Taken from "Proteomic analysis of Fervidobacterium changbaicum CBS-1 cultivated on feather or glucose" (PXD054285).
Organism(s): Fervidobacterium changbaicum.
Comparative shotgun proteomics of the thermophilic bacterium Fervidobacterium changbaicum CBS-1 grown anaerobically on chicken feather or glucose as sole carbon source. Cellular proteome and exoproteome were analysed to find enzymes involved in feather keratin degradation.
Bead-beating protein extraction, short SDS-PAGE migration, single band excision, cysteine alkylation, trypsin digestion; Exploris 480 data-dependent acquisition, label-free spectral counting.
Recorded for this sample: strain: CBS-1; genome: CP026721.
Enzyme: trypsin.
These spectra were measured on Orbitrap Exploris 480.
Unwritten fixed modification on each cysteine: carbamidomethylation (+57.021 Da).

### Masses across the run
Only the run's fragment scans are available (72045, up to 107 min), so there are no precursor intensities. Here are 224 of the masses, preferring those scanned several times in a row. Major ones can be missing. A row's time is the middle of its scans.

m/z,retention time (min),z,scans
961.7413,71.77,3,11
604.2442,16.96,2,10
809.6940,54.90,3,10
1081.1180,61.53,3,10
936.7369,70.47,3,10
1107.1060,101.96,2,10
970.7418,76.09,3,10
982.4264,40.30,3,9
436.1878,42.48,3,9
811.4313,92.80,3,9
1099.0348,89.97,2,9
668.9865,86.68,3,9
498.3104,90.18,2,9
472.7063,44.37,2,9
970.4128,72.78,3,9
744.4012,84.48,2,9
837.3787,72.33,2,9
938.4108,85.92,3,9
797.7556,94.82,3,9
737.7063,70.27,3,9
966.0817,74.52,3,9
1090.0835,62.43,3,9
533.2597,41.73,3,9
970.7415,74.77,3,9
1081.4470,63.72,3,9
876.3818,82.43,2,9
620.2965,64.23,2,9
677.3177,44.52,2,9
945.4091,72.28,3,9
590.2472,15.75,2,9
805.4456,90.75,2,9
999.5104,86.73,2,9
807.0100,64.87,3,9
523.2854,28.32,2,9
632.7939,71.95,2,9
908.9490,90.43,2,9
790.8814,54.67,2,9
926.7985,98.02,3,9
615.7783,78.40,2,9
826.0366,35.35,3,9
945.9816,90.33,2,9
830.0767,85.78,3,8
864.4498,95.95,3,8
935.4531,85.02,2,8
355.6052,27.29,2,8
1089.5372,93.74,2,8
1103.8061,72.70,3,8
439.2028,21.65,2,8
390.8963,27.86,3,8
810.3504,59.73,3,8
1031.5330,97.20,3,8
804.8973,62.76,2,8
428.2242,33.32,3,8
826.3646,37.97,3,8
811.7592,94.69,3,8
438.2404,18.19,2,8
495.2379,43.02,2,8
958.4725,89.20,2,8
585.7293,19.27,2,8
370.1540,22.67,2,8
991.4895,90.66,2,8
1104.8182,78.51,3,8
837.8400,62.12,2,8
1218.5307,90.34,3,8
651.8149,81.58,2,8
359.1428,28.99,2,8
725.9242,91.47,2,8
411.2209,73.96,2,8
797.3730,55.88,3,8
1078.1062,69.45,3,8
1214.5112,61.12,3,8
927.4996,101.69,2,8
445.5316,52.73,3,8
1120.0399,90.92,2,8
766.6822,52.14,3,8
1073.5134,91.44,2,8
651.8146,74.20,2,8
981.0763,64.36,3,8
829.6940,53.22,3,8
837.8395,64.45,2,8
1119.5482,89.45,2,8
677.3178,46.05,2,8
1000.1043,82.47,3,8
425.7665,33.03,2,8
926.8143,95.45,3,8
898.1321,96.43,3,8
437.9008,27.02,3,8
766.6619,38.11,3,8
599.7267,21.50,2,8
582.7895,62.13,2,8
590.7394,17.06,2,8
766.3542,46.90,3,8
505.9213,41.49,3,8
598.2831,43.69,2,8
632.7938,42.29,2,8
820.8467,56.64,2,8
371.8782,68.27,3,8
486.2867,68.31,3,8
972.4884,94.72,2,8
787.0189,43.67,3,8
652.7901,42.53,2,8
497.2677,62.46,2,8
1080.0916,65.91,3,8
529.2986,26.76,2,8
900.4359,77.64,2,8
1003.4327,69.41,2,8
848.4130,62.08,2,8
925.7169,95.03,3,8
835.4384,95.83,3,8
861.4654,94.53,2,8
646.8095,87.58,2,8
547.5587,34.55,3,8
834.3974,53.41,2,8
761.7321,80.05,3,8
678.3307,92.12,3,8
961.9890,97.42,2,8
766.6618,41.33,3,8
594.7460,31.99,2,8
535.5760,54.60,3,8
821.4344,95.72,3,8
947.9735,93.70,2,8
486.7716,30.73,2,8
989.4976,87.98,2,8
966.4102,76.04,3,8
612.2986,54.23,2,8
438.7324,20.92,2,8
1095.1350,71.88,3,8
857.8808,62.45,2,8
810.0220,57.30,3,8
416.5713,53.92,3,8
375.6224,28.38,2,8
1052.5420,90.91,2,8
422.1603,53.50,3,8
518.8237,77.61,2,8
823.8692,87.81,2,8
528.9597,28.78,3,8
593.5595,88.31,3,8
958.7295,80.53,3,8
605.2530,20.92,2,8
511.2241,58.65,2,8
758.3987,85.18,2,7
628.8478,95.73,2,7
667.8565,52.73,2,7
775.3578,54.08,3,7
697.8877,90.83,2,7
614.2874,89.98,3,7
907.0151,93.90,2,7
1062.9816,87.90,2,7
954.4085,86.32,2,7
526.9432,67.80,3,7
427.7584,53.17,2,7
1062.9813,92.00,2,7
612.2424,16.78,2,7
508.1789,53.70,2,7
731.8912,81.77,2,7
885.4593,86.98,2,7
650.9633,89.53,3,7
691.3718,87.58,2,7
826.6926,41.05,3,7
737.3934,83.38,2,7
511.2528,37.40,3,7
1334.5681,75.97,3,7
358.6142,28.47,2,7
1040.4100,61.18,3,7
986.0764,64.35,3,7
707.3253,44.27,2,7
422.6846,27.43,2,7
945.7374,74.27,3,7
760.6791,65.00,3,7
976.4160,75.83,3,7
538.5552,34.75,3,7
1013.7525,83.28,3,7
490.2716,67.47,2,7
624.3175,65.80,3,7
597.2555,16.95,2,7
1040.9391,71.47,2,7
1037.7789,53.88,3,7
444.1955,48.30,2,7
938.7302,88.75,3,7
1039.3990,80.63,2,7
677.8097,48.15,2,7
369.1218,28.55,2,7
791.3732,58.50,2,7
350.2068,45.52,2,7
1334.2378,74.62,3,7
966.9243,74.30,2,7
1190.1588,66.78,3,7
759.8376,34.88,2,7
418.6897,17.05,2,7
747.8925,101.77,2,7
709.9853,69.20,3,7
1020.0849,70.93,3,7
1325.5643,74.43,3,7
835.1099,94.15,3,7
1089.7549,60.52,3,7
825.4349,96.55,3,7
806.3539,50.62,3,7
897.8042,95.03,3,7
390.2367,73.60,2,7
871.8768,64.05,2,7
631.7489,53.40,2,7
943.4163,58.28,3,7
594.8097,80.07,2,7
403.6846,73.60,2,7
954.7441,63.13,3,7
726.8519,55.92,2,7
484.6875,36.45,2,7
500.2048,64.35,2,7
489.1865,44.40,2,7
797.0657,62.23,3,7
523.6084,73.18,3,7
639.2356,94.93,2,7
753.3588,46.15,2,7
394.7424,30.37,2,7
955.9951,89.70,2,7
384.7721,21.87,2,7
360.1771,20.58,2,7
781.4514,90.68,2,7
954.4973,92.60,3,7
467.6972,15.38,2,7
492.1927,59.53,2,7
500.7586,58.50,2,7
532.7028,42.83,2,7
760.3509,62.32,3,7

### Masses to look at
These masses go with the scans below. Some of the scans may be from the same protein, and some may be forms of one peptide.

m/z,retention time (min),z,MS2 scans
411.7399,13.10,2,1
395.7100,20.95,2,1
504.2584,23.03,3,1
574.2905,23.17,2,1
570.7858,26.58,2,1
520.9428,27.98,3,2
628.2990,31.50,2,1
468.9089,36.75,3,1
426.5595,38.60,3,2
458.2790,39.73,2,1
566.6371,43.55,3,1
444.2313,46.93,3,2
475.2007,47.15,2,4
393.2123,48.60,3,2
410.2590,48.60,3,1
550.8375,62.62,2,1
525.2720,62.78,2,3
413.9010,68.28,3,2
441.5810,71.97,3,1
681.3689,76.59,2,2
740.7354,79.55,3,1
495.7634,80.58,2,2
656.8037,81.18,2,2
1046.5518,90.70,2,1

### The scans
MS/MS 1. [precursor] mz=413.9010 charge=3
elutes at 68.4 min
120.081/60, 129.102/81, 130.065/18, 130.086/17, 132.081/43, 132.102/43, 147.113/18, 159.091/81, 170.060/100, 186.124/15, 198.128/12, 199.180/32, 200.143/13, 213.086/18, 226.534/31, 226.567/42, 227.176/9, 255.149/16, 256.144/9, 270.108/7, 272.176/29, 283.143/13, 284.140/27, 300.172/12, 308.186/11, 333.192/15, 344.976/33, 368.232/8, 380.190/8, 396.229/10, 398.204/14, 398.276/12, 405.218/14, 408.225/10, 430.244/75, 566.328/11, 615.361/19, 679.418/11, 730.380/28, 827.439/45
Peaks accounted for: 147.113: y1 +K | 333.192: y2 +W | 430.244: y3 +P | 615.361: y5 +GK | 308.186: y5++ | 827.439: y7 +PD | 300.172: b2 +WL | 129.102: y1-H2O | 130.086: y1-NH3 | 405.218: y7-H2O++ | 272.176: a2 | 408.225: precursor-NH3+++ | 270.108: internal-PDG | 398.204: internal-PDGK | 159.091: imm(W)
Candidate peptides: {"WLLPDGKPWK": 0.99}
From: Peptide ABC transporter substrate-binding protein (CBS1_08895, A0ABX5QU77)

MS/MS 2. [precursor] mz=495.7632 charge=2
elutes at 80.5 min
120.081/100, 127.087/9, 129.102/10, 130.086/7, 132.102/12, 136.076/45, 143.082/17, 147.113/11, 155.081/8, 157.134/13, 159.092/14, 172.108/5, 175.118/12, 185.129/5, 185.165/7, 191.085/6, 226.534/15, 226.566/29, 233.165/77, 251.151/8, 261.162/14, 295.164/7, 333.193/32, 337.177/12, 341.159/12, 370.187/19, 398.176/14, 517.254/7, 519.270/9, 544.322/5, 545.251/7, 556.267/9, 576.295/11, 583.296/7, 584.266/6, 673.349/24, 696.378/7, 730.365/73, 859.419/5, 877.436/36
Peaks accounted for: 147.113: y1 +K | 333.193: y2 +W | 519.270: y3 +W | 576.295: y4 +G | 673.349: y5 +P | 337.177: y5++ | 730.365: y6 +G | 877.436: y7 +F | 261.162: b2 +IF | 129.102: y1-H2O | 130.086: y1-NH3 | 233.165: a2 | 127.087: internal-GP-CO | 155.081: internal-GP | 341.159: internal-PGW | 120.081: imm(F) | 159.092: imm(W)
Candidate peptides: {"IFGPGWWK": 0.99}
From: Peptide ABC transporter substrate-binding protein (CBS1_08895, A0ABX5QU77)

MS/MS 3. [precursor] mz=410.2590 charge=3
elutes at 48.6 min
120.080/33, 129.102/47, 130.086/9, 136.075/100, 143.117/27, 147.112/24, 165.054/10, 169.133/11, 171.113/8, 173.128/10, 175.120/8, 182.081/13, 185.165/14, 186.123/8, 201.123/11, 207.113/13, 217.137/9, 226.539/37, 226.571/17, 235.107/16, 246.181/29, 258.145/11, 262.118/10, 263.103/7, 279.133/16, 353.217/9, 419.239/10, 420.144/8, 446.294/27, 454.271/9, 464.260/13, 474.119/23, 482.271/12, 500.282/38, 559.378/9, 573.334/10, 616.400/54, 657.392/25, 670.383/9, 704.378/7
Peaks accounted for: 147.112: y1 +K | 246.181: y2 +V | 446.294: y4 +SI | 559.378: y5 +L | 616.400: y6 +G | 500.282: b6 | 670.383: b8 +LG | 129.102: y1-H2O | 130.086: y1-NH3 | 482.271: b6-H2O | 258.145: internal-GLS
Candidate peptides: {"KVGGTGLGLSIVK": 0.99}
From: histidine kinase (CBS1_08390, A0ABX5QUD1)

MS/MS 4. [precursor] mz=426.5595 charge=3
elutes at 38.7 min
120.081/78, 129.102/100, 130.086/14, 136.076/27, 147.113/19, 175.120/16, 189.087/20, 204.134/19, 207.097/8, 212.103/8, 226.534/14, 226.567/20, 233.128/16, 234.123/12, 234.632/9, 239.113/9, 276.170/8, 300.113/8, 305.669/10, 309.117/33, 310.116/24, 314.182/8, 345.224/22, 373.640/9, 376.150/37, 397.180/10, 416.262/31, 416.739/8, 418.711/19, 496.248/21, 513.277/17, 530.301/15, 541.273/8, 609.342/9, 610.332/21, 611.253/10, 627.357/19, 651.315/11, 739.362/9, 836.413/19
Peaks accounted for: 175.120: y1 +R | 345.224: y3 +GL | 416.262: y4 +A | 530.301: y5 +N | 627.357: y6 +P | 314.182: y6++ | 276.170: b2 +FK | 651.315: b5 +PYD | 513.277: y5-NH3 | 610.332: y6-NH3 | 305.669: y6-NH3++ | 376.150: internal-PYD | 120.081: imm(F) | 136.076: imm(Y)
Candidate peptides: {"FKPYDPNAGLR": 0.99}
From: Peptide ABC transporter substrate-binding protein (CBS1_08895, A0ABX5QU77)

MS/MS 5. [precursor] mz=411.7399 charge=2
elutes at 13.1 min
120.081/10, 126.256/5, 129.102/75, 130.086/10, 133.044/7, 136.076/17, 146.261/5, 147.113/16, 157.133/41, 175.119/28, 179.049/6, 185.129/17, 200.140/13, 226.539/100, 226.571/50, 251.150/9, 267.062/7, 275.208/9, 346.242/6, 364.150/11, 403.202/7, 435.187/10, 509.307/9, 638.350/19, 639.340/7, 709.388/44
Peaks accounted for: 147.113: y1 +K | 275.208: y2 +K | 346.242: y3 +A | 509.307: y4 +Y | 638.350: y5 +E | 709.388: y6 +A | 185.129: b2 +LA | 129.102: y1-H2O | 130.086: y1-NH3 | 157.133: a2 | 364.150: internal-AEY | 435.187: internal-AEYA | 136.076: imm(Y)
Candidate peptides: {"LAEYAKK": 0.99}
From: Peptide ABC transporter substrate-binding protein (CBS1_08895, A0ABX5QU77)

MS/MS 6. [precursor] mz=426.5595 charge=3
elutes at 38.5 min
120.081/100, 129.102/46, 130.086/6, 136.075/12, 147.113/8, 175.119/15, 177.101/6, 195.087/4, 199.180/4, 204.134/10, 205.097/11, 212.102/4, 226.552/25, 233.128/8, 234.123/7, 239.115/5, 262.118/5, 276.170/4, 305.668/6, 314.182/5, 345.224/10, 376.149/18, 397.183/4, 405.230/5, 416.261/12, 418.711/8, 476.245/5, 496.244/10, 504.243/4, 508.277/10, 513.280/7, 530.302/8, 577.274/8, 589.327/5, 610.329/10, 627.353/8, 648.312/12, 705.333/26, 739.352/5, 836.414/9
The same precursor as scan 4 and at about the same time. Recurring here: scan 4's b2, y1, y3, y4, y5, y6 and y6++.
Peaks accounted for: 175.119: y1 +R | 345.224: y3 +GL | 416.261: y4 +A | 530.302: y5 +N | 627.353: y6 +P | 314.182: y6++ | 276.170: b2 +FK | 513.280: y5-NH3 | 610.329: y6-NH3 | 305.668: y6-NH3++ | 212.102: internal-PN | 376.149: internal-PYD | 504.243: internal-KPYD | 120.081: imm(F) | 136.075: imm(Y)
Candidate peptides: {"FKPYDPNAGLR": 0.99}
From: Peptide ABC transporter substrate-binding protein (CBS1_08895, A0ABX5QU77)

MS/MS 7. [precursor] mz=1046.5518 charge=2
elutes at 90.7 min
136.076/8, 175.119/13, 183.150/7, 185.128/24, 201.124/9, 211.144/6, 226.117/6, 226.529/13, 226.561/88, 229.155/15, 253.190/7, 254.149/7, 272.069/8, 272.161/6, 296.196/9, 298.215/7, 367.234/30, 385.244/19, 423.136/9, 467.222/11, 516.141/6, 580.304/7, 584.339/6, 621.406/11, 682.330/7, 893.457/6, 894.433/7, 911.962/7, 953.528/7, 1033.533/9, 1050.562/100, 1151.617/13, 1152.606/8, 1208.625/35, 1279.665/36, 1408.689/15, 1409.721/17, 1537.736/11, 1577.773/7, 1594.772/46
Peaks accounted for: 175.119: y1 +R | 467.222: y3 +YE | 580.304: y4 +I | 1050.562: y8 | 1151.617: y9 +T | 1208.625: y10 +G | 1279.665: y11 +A | 1408.689: y12 +E | 1537.736: y13 +E | 1594.772: y14 +G | 185.128: b2 +IA | 298.215: b3 +L | 385.244: b4 +S | 1033.533: y8-NH3 | 367.234: b4-H2O | 183.150: internal-PL-CO | 201.124: internal-LS | 211.144: internal-PL | 254.149: internal-ALS-H2O | 272.161: internal-ALS | 584.339: internal-PPLYI | 136.076: imm(Y)
Candidate peptides: {"IALSIGEEAGTPPLYIYER": 0.50, "IAISIGEEAGTPPLYIYER": 0.50}
From: histidine kinase (CBS1_08390, A0ABX5QUD1)

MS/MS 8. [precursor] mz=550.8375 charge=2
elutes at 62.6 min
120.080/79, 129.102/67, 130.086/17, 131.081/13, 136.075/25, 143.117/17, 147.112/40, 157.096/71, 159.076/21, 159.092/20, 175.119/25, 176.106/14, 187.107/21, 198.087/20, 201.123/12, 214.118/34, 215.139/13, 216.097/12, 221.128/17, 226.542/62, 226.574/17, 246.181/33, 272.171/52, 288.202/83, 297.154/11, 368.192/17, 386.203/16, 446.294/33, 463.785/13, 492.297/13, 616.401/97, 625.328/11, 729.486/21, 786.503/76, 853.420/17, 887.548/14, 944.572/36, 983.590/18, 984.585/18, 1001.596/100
Relative to scan 3, this peptide measures about 128.09 Da lighter. Shared peaks include that scan's y1, y2, y4 and y6.
Peaks accounted for: 147.112: y1 +K | 246.181: y2 +V | 446.294: y4 +SI | 616.401: y6 +GL | 729.486: y7 +L | 786.503: y8 +G | 887.548: y9 +T | 944.572: y10 +G | 1001.596: y11 +G | 157.096: b2 +VG | 214.118: b3 +G | 130.086: y1-NH3 | 463.785: y10-H2O++ | 983.590: y11-H2O | 492.297: y11-H2O++ | 297.154: b4-H2O | 129.102: a2 | 131.081: internal-GT-CO | 159.076: internal-GT | 198.087: internal-GGT-H2O | 201.123: internal-LS | 216.097: internal-GGT | 984.585: y11-H2O 13C
Candidate peptides: {"VGGTGLGLSIVK": 0.99}
From: histidine kinase (CBS1_08390, A0ABX5QUD1)

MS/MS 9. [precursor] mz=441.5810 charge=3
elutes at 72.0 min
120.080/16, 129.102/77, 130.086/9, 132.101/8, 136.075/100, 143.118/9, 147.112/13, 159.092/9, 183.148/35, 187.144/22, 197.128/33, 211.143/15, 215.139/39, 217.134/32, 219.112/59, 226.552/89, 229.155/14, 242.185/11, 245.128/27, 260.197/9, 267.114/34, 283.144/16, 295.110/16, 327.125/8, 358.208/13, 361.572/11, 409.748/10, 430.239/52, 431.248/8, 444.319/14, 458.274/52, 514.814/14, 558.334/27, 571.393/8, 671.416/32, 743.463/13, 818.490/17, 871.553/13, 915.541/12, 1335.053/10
Peaks accounted for: 430.239: y4 | 558.334: y5 +K | 671.416: y6 +L | 818.490: y7 +F | 409.748: y7++ | 915.541: y8 +P | 458.274: y8++ | 514.814: y9++ +L | 295.110: b2 +YM | 267.114: a2 | 358.208: internal-LPF | 120.080: imm(F) | 136.075: imm(Y)
Candidate peptides: {"YMLPFLKPTGR": 0.99}
From: Peptide ABC transporter substrate-binding protein (CBS1_08895, A0ABX5QU77)

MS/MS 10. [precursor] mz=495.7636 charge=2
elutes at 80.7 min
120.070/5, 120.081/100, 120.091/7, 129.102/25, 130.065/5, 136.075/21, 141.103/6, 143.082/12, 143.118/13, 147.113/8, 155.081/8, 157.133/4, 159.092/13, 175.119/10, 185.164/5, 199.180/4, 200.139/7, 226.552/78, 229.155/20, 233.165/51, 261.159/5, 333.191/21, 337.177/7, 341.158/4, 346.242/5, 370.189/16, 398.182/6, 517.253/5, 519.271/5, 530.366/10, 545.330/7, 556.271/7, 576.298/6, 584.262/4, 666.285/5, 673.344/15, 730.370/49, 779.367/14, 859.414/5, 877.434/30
Same precursor as scan 2 and at about the same time. The peaks in common include that scan's y1, y2, y3, y4, y5, y5++, y6 and y7.
Peaks accounted for: 147.113: y1 +K | 333.191: y2 +W | 519.271: y3 +W | 576.298: y4 +G | 673.344: y5 +P | 337.177: y5++ | 730.370: y6 +G | 877.434: y7 +F | 261.159: b2 +IF | 129.102: y1-H2O | 233.165: a2 | 155.081: internal-GP | 341.158: internal-PGW | 398.182: internal-GPGW | 120.081: imm(F) | 159.092: imm(W)
Candidate peptides: {"IFGPGWWK": 0.99}
From: Peptide ABC transporter substrate-binding protein (CBS1_08895, A0ABX5QU77)

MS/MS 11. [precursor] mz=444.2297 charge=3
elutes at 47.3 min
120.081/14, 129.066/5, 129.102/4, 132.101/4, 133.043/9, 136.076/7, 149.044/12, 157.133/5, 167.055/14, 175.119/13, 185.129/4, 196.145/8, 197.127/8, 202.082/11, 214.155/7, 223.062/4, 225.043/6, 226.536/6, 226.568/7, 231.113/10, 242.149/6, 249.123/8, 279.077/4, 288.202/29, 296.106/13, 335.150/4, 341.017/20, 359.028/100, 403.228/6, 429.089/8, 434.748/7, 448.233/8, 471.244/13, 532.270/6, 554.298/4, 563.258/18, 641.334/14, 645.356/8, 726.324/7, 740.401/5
Peaks accounted for: 175.119: y1 +R | 288.202: y2 +L | 554.298: y4 +HE | 641.334: y5 +S | 740.401: y6 +V | 471.244: y8++ +SN | 249.123: a2 | 120.081: imm(F)
Candidate peptides: {"EFISNVSHELR": 0.99}
From: histidine kinase (CBS1_08390, A0ABX5QUD1)

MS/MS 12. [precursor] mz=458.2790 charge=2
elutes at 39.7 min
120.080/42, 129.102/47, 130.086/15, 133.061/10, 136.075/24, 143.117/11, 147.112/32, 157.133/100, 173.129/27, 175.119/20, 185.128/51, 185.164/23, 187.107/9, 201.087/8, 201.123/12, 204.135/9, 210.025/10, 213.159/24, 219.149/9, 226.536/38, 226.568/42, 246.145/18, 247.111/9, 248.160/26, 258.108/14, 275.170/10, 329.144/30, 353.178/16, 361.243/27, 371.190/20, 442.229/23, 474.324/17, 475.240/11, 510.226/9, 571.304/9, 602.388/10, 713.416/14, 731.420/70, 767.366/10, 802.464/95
Peaks accounted for: 147.112: y1 +K | 248.160: y2 +T | 361.243: y3 +L | 474.324: y4 +L | 602.388: y5 +Q | 802.464: y7 +AE | 185.128: b2 +IA | 442.229: b4 +EQ | 129.102: y1-H2O | 130.086: y1-NH3 | 713.416: y6-H2O | 157.133: a2 | 201.087: internal-AE | 258.108: internal-EQ | 329.144: internal-AEQ | 353.178: internal-EQL-H2O | 371.190: internal-EQL
Candidate peptides: {"IAEQLLTK": 0.99}
From: Peptide ABC transporter substrate-binding protein (CBS1_08895, A0ABX5QU77)

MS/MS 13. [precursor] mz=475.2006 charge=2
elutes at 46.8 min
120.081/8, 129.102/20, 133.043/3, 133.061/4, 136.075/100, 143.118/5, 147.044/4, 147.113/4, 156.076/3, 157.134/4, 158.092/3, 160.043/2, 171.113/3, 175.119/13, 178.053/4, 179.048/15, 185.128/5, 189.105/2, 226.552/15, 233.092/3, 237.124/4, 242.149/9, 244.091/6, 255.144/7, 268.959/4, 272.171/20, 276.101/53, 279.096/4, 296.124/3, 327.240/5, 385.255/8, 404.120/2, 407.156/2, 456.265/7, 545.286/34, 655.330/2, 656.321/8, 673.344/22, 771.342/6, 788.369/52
Peaks accounted for: nothing assigned
Candidate peptides: no peptide assigned

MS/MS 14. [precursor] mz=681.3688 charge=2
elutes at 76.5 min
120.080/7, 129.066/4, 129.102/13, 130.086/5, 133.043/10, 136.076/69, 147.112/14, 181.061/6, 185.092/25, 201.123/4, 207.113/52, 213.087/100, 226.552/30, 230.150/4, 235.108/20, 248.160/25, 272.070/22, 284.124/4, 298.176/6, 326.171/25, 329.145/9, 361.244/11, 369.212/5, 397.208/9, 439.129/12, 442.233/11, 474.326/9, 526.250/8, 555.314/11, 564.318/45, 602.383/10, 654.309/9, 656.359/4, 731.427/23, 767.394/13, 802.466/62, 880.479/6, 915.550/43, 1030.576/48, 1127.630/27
Relative to scan 12, the neutral mass is about 446.18 Da heavier. The peaks in common include scan 12's y1, y2, y3, y4, y5 and y7.
Peaks accounted for: 147.112: y1 +K | 248.160: y2 +T | 361.244: y3 +L | 474.326: y4 +L | 602.383: y5 +Q | 731.427: y6 +E | 802.466: y7 +A | 915.550: y8 +I | 1030.576: y9 +D | 1127.630: y10 +P | 564.318: y10++ | 235.108: b2 +YA | 129.102: y1-H2O | 130.086: y1-NH3 | 230.150: y2-H2O | 555.314: y10-H2O++ | 207.113: a2 | 185.092: internal-PD-CO | 213.087: internal-PD | 284.124: internal-APD | 326.171: internal-PDI | 329.145: internal-AEQ | 397.208: internal-APDI | 526.250: internal-PDIAE | 654.309: internal-PDIAEQ | 136.076: imm(Y)
Candidate peptides: {"YAPDIAEQLLTK": 0.99}
From: Peptide ABC transporter substrate-binding protein (CBS1_08895, A0ABX5QU77)

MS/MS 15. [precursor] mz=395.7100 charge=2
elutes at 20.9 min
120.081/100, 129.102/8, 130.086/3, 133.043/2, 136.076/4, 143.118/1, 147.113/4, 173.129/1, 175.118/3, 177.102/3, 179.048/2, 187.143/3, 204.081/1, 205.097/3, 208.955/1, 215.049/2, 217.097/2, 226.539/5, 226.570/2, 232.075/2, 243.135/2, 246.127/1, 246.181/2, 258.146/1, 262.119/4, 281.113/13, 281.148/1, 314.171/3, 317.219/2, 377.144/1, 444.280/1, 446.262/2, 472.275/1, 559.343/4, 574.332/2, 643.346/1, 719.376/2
Peaks accounted for: 147.113: y1 +K | 246.181: y2 +V | 317.219: y3 +A | 446.262: y4 +E | 559.343: y5 +L | 719.376: y6 +C | 232.075: b2 +AC | 129.102: y1-H2O | 130.086: y1-NH3 | 204.081: a2 | 133.043: imm(C(cam))
Candidate peptides: {"ACLEAVK": 0.90}

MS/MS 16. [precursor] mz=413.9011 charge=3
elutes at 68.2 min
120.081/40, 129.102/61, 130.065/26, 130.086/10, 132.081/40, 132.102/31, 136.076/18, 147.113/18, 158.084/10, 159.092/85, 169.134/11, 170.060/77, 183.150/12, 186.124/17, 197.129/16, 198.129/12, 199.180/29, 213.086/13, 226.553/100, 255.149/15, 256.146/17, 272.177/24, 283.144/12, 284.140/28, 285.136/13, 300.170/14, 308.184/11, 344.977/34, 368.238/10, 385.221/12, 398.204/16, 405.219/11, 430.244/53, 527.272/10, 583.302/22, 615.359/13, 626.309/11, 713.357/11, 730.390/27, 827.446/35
The same precursor as scan 1 and at about the same time. Shared peaks include scan 1's b2, y1, y3, y5, y5++ and y7.
Peaks accounted for: 147.113: y1 +K | 430.244: y3 +PW | 615.359: y5 +GK | 308.184: y5++ | 730.390: y6 +D | 827.446: y7 +P | 300.170: b2 +WL | 129.102: y1-H2O | 130.086: y1-NH3 | 713.357: y6-NH3 | 405.219: y7-H2O++ | 272.177: a2 | 398.204: internal-PDGK | 159.092: imm(W)
Candidate peptides: {"WLLPDGKPWK": 0.99}
From: Peptide ABC transporter substrate-binding protein (CBS1_08895, A0ABX5QU77)

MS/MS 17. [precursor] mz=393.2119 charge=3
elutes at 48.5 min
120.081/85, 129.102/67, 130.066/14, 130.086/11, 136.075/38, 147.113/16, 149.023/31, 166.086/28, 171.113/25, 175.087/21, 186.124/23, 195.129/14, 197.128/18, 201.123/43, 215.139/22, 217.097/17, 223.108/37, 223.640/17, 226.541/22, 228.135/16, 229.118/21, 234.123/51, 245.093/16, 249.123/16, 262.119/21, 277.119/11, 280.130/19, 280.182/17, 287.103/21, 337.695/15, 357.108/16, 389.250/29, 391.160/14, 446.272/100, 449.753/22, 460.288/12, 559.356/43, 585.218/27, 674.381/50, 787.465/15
Peaks accounted for: 147.113: y1 +K | 389.250: y4 +GGK | 195.129: y4++ | 446.272: y5 +G | 223.640: y5++ | 559.356: y6 +L | 280.182: y6++ | 674.381: y7 +D | 337.695: y7++ | 787.465: y8 +L | 262.119: b2 +NF | 391.160: b3 +E | 129.102: y1-H2O | 130.086: y1-NH3 | 449.753: y9-H2O++ | 245.093: b2-NH3 | 234.123: a2 | 171.113: internal-LG | 186.124: internal-GK | 201.123: internal-LD-CO | 228.135: internal-LGG | 229.118: internal-LD | 249.123: internal-FE-CO | 277.119: internal-FE | 120.081: imm(F)
Candidate peptides: {"NFELDLGGGKK": 0.80, "NFEIDLGGGKK": 0.15}
From: Peptide ABC transporter substrate-binding protein (CBS1_08895, A0ABX5QU77)

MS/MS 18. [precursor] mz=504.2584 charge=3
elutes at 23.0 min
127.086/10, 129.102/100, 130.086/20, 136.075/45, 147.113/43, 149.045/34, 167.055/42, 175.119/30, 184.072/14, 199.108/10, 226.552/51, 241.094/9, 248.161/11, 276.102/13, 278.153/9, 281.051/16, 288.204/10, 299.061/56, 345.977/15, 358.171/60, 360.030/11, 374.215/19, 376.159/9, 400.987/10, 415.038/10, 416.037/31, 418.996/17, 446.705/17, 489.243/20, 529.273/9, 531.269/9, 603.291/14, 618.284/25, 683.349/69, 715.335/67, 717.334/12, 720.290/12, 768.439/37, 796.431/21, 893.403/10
Peaks accounted for: 175.119: y1 +R | 374.215: y3 +AQ | 489.243: y4 +D | 618.284: y5 +E | 715.335: y6 +P | 358.171: y6++ | 529.273: b5 | 683.349: b7 +PG | 796.431: b8 +I | 768.439: a8
Candidate peptides: {"VRDTGPGIPEDAQR": 0.99}
From: histidine kinase (CBS1_08390, A0ABX5QUD1)

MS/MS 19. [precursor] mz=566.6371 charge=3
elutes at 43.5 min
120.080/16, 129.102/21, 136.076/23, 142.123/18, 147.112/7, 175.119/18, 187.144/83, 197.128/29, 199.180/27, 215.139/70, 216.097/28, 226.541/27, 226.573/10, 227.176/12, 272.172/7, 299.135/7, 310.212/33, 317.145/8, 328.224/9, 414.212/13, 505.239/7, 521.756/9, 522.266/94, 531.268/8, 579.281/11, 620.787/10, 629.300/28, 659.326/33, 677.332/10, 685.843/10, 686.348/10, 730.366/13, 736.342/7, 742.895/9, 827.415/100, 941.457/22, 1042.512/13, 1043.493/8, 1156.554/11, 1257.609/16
Peaks accounted for: 175.119: y1 +R | 522.266: y4 +PSY | 659.326: y5 +H | 730.366: y6 +A | 827.415: y7 +P | 414.212: y7++ | 941.457: y8 +N | 1042.512: y9 +T | 521.756: y9++ | 1156.554: y10 +N | 1257.609: y11 +T | 629.300: y11++ | 685.843: y12++ +I | 215.139: b2 +IT | 328.224: b3 +I | 505.239: y4-NH3 | 620.787: y11-NH3++ | 677.332: y12-NH3++ | 197.128: b2-H2O | 310.212: b3-H2O | 187.144: a2 | 199.180: internal-II-CO | 216.097: internal-TN | 227.176: internal-II | 299.135: internal-TNT-H2O | 317.145: internal-TNT | 136.076: imm(Y) | 686.348: y12++ 13C
Candidate peptides: {"ITIITNTNPAHPSYR": 0.99}
From: Peptide ABC transporter substrate-binding protein (CBS1_08895, A0ABX5QU77)

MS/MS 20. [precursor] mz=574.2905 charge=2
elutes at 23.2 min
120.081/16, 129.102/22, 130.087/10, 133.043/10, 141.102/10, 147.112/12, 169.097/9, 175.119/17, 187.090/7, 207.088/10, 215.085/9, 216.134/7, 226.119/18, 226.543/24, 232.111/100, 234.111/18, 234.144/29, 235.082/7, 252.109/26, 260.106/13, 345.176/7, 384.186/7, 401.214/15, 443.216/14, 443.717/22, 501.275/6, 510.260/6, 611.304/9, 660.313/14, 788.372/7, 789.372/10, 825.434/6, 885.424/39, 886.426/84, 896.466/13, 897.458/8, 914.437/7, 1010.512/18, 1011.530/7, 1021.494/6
Peaks accounted for: 147.112: y1 +K | 234.144: y2 +S | 510.260: y4 +FE | 611.304: y5 +T | 825.434: y7 +TI | 896.466: y8 +A | 1010.512: y9 +N | 252.109: b2 +HN | 914.437: b8 | 129.102: y1-H2O | 130.087: y1-NH3 | 216.134: y2-H2O | 345.176: y3-H2O | 235.082: b2-NH3 | 120.081: imm(F)
Candidate peptides: {"HNATITFESK": 0.99}
From: histidine kinase (CBS1_08390, A0ABX5QUD1)

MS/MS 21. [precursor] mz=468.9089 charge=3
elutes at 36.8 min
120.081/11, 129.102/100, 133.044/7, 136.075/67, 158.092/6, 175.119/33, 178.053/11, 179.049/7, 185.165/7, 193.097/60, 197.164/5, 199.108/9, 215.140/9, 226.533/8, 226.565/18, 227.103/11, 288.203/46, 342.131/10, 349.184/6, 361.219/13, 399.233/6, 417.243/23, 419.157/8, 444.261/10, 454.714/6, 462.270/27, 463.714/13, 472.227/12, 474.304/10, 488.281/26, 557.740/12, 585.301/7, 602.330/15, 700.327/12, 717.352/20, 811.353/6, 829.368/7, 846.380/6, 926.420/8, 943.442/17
Peaks accounted for: 175.119: y1 +R | 288.203: y2 +I | 417.243: y3 +E | 488.281: y4 +A | 602.330: y5 +N | 717.352: y6 +D | 943.442: y8 +PE | 472.227: y8++ | 349.184: b3 +GYK | 462.270: b4 +I | 158.092: y1-NH3 | 399.233: y3-H2O | 585.301: y5-NH3 | 700.327: y6-NH3 | 829.368: y7-NH3 | 926.420: y8-NH3 | 463.714: y8-NH3++ | 444.261: b4-H2O | 193.097: a2 | 199.108: internal-PE-CO | 227.103: internal-PE | 342.131: internal-PED | 136.075: imm(Y)
Candidate peptides: {"GYKIPEDNAEIR": 0.99}
From: Peptide ABC transporter substrate-binding protein (CBS1_08895, A0ABX5QU77)

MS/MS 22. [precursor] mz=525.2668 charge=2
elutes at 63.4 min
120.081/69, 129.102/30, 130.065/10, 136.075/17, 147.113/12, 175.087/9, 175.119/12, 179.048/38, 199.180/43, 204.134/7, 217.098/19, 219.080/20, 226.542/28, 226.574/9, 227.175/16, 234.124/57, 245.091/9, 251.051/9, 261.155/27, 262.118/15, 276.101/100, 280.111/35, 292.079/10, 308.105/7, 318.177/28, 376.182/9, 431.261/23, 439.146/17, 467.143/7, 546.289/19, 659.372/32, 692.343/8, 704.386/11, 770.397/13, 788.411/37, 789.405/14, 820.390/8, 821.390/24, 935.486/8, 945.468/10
Peaks accounted for: 147.113: y1 +K | 204.134: y2 +G | 261.155: y3 +G | 318.177: y4 +G | 431.261: y5 +L | 546.289: y6 +D | 659.372: y7 +L | 788.411: y8 +E | 935.486: y9 +F | 262.118: b2 +NF | 129.102: y1-H2O | 770.397: y8-H2O | 245.091: b2-NH3 | 234.124: a2 | 120.081: imm(F)
Candidate peptides: {"NFELDLGGGK": 0.80, "NFEIDLGGGK": 0.15}
From: Peptide ABC transporter substrate-binding protein (CBS1_08895, A0ABX5QU77)

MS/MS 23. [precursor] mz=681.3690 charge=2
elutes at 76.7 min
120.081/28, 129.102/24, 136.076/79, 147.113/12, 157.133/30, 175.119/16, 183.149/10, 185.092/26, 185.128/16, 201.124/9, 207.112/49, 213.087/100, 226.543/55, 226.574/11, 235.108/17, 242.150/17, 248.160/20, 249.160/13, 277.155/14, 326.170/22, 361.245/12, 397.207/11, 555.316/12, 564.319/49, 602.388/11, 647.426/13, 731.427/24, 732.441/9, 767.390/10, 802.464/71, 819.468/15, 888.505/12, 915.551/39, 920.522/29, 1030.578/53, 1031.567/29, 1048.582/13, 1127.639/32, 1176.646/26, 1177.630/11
Same precursor as scan 14 and at about the same time. The peaks in common include scan 14's y3, y5, y6, y7, y8, y9, y10 and y10++.
Peaks accounted for: 147.113: y1 +K | 248.160: y2 +T | 361.245: y3 +L | 602.388: y5 +QL | 731.427: y6 +E | 802.464: y7 +A | 915.551: y8 +I | 1030.578: y9 +D | 1127.639: y10 +P | 564.319: y10++ | 235.108: b2 +YA | 129.102: y1-H2O | 555.316: y10-H2O++ | 207.112: a2 | 157.133: internal-IA-CO | 185.092: internal-PD-CO | 185.128: internal-IA | 213.087: internal-PD | 242.150: internal-QL | 326.170: internal-PDI | 397.207: internal-APDI | 136.076: imm(Y)
Candidate peptides: {"YAPDIAEQLLTK": 0.99}
From: Peptide ABC transporter substrate-binding protein (CBS1_08895, A0ABX5QU77)

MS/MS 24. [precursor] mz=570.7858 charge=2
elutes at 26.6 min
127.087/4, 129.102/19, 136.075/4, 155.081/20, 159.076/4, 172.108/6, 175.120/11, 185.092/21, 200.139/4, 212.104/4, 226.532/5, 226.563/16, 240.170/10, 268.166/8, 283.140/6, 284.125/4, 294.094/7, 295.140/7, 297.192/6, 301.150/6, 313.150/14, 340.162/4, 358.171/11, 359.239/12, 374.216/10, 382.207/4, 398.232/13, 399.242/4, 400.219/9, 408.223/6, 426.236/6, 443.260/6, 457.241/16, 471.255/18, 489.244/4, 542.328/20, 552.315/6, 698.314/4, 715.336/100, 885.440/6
Against scan 18, the neutral mass is about 370.20 Da lighter. Shared peaks include that scan's y1, y3, y4, y6 and y6++. Moved by the same mass: scan 18's b5 to 159.076 (b2 here), b7 to 313.150 (b4 here), b8 to 426.236 (b5 here).
Peaks accounted for: 175.120: y1 +R | 374.216: y3 +AQ | 489.244: y4 +D | 715.336: y6 +PE | 358.171: y6++ | 885.440: y8 +GI | 159.076: b2 +TG | 313.150: b4 +PG | 426.236: b5 +I | 698.314: y6-NH3 | 295.140: b4-H2O | 408.223: b5-H2O | 127.087: internal-GP-CO | 155.081: internal-GP | 212.104: internal-GPG | 268.166: internal-PGI
Candidate peptides: {"TGPGIPEDAQR": 0.99}
From: histidine kinase (CBS1_08390, A0ABX5QUD1)

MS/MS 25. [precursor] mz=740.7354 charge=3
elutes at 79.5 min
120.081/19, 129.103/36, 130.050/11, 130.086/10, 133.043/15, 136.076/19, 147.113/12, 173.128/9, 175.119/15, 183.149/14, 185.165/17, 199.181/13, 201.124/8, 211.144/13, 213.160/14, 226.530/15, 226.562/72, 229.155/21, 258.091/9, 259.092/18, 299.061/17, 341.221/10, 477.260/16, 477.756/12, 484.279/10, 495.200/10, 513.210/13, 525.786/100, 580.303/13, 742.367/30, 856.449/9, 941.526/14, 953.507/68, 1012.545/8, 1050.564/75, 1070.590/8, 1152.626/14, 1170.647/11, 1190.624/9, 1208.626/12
Peaks accounted for: 175.119: y1 +R | 580.303: y4 +IYE | 856.449: y6 +LY | 953.507: y7 +P | 477.260: y7++ | 1050.564: y8 +P | 525.786: y8++ | 1208.626: y10 +GT | 941.526: b9 | 1170.647: b12 +AGT | 1190.624: y10-H2O | 1152.626: b12-H2O | 173.128: internal-LS-CO | 183.149: internal-PL-CO | 201.124: internal-LS | 211.144: internal-PL | 259.092: internal-EE | 136.076: imm(Y)
Candidate peptides: {"KIALSIGEEAGTPPLYIYER": 0.60, "KIAISIGEEAGTPPLYIYER": 0.30}
From: histidine kinase (CBS1_08390, A0ABX5QUD1)

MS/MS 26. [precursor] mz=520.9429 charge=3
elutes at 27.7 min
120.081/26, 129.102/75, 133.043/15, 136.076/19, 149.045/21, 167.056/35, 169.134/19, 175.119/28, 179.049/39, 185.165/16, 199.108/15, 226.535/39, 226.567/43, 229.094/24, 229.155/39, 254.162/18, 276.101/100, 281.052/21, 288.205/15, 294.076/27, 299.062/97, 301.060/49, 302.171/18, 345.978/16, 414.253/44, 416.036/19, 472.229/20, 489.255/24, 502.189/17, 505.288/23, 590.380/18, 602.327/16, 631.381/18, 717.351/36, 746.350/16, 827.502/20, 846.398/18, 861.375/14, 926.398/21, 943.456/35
Against scan 21, the neutral mass is about 156.10 Da heavier. Shared peaks include scan 21's y1, y2, y5, y6, y8 and y8++. Moved by the same mass: scan 21's b3 to 505.288 (b4 here).
Peaks accounted for: 175.119: y1 +R | 288.205: y2 +I | 602.327: y5 +NAE | 717.351: y6 +D | 846.398: y7 +E | 943.456: y8 +P | 472.229: y8++ | 505.288: b4 | 136.076: imm(Y)
Candidate peptides: {"RGYKIPEDNAEIR": 0.99}
From: Peptide ABC transporter substrate-binding protein (CBS1_08895, A0ABX5QU77)

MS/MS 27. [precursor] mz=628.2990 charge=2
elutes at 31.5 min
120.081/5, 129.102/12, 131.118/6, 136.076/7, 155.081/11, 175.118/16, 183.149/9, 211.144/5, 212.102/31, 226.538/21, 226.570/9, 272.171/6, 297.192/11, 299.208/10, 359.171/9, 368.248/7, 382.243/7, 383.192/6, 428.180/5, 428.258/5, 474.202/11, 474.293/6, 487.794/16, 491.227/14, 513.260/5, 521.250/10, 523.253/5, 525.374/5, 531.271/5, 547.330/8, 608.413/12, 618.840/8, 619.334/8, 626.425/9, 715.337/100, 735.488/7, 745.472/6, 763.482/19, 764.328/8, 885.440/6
Against scan 24, this peptide measures about 115.03 Da heavier. The peaks in common include scan 24's y1, y6 and y8. Moved by the same mass: scan 24's b4 to 428.180 (b5 here).
Peaks accounted for: 175.118: y1 +R | 715.337: y6 | 885.440: y8 +GI | 428.180: b5 | 523.253: b6-H2O | 212.102: internal-GPG
Candidate peptides: {"DTGPGIPEDAQR": 0.90}
From: histidine kinase (CBS1_08390, A0ABX5QUD1)

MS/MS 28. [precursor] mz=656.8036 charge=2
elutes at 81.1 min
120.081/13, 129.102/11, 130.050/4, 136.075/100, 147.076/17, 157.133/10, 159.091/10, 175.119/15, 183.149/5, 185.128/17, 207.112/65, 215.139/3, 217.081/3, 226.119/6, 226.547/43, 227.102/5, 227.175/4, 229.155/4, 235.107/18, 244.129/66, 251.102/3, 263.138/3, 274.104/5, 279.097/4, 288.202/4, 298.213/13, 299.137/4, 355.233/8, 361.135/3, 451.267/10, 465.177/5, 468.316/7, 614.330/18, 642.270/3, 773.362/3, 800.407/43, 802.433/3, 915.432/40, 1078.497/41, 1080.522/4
Peaks accounted for: 175.119: y1 +R | 288.202: y2 +L | 451.267: y3 +Y | 614.330: y4 +Y | 800.407: y5 +W | 915.432: y6 +D | 1078.497: y7 +Y | 235.107: b2 +AY | 207.112: a2 | 251.102: internal-YD-CO | 279.097: internal-YD | 465.177: internal-YDW | 136.075: imm(Y) | 159.091: imm(W)
Candidate peptides: {"AYYDWYYLR": 0.99}
From: Peptide ABC transporter substrate-binding protein (CBS1_08895, A0ABX5QU77)

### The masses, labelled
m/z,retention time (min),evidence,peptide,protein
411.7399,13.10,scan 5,LAEYAKK,Peptide ABC transporter substrate-binding protein (A0ABX5QU77)
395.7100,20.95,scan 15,ACLEAVK,-
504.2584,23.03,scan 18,VRDTGPGIPEDAQR,histidine kinase (A0ABX5QUD1)
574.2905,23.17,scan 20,HNATITFESK,histidine kinase (A0ABX5QUD1)
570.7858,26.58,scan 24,TGPGIPEDAQR,histidine kinase (A0ABX5QUD1)
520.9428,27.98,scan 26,RGYKIPEDNAEIR,Peptide ABC transporter substrate-binding protein (A0ABX5QU77)
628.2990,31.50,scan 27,DTGPGIPEDAQR,histidine kinase (A0ABX5QUD1)
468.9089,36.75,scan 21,GYKIPEDNAEIR,Peptide ABC transporter substrate-binding protein (A0ABX5QU77)
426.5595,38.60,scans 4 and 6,FKPYDPNAGLR,Peptide ABC transporter substrate-binding protein (A0ABX5QU77)
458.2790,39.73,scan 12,IAEQLLTK,Peptide ABC transporter substrate-binding protein (A0ABX5QU77)
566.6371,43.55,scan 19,ITIITNTNPAHPSYR,Peptide ABC transporter substrate-binding protein (A0ABX5QU77)
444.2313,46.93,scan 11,EFISNVSHELR,histidine kinase (A0ABX5QUD1)
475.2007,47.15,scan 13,unknown,-
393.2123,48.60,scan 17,NFELDLGGGKK (I or L uncertain),Peptide ABC transporter substrate-binding protein (A0ABX5QU77)
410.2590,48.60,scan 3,KVGGTGLGLSIVK,histidine kinase (A0ABX5QUD1)
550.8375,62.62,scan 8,VGGTGLGLSIVK,histidine kinase (A0ABX5QUD1)
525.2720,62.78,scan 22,NFELDLGGGK (I or L uncertain),Peptide ABC transporter substrate-binding protein (A0ABX5QU77)
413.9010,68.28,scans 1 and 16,WLLPDGKPWK,Peptide ABC transporter substrate-binding protein (A0ABX5QU77)
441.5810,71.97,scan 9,YMLPFLKPTGR,Peptide ABC transporter substrate-binding protein (A0ABX5QU77)
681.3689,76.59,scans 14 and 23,YAPDIAEQLLTK,Peptide ABC transporter substrate-binding protein (A0ABX5QU77)
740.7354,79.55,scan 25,KIALSIGEEAGTPPLYIYER (I or L uncertain),histidine kinase (A0ABX5QUD1)
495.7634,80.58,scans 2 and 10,IFGPGWWK,Peptide ABC transporter substrate-binding protein (A0ABX5QU77)
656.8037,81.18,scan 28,AYYDWYYLR,Peptide ABC transporter substrate-binding protein (A0ABX5QU77)
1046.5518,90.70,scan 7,IALSIGEEAGTPPLYIYER (I or L uncertain),histidine kinase (A0ABX5QUD1)

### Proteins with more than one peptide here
- Scans 1, 2, 4, 5, 6, 9, 10, 12, 14, 16, 17, 19, 21, 22, 23, 26 and 28: 13 peptides of Peptide ABC transporter substrate-binding protein (CBS1_08895, A0ABX5QU77). These scans cover residues 344-352, 359-400, 402-421, 432-456 and 613-623 of its 624 residues.
- Scans 3, 7, 8, 11, 18, 20, 24, 25 and 27: 9 peptides of histidine kinase (CBS1_08390, A0ABX5QUD1). These scans cover residues 35-54, 189-199, 343-356, 372-384 and 390-399 of its 430 residues.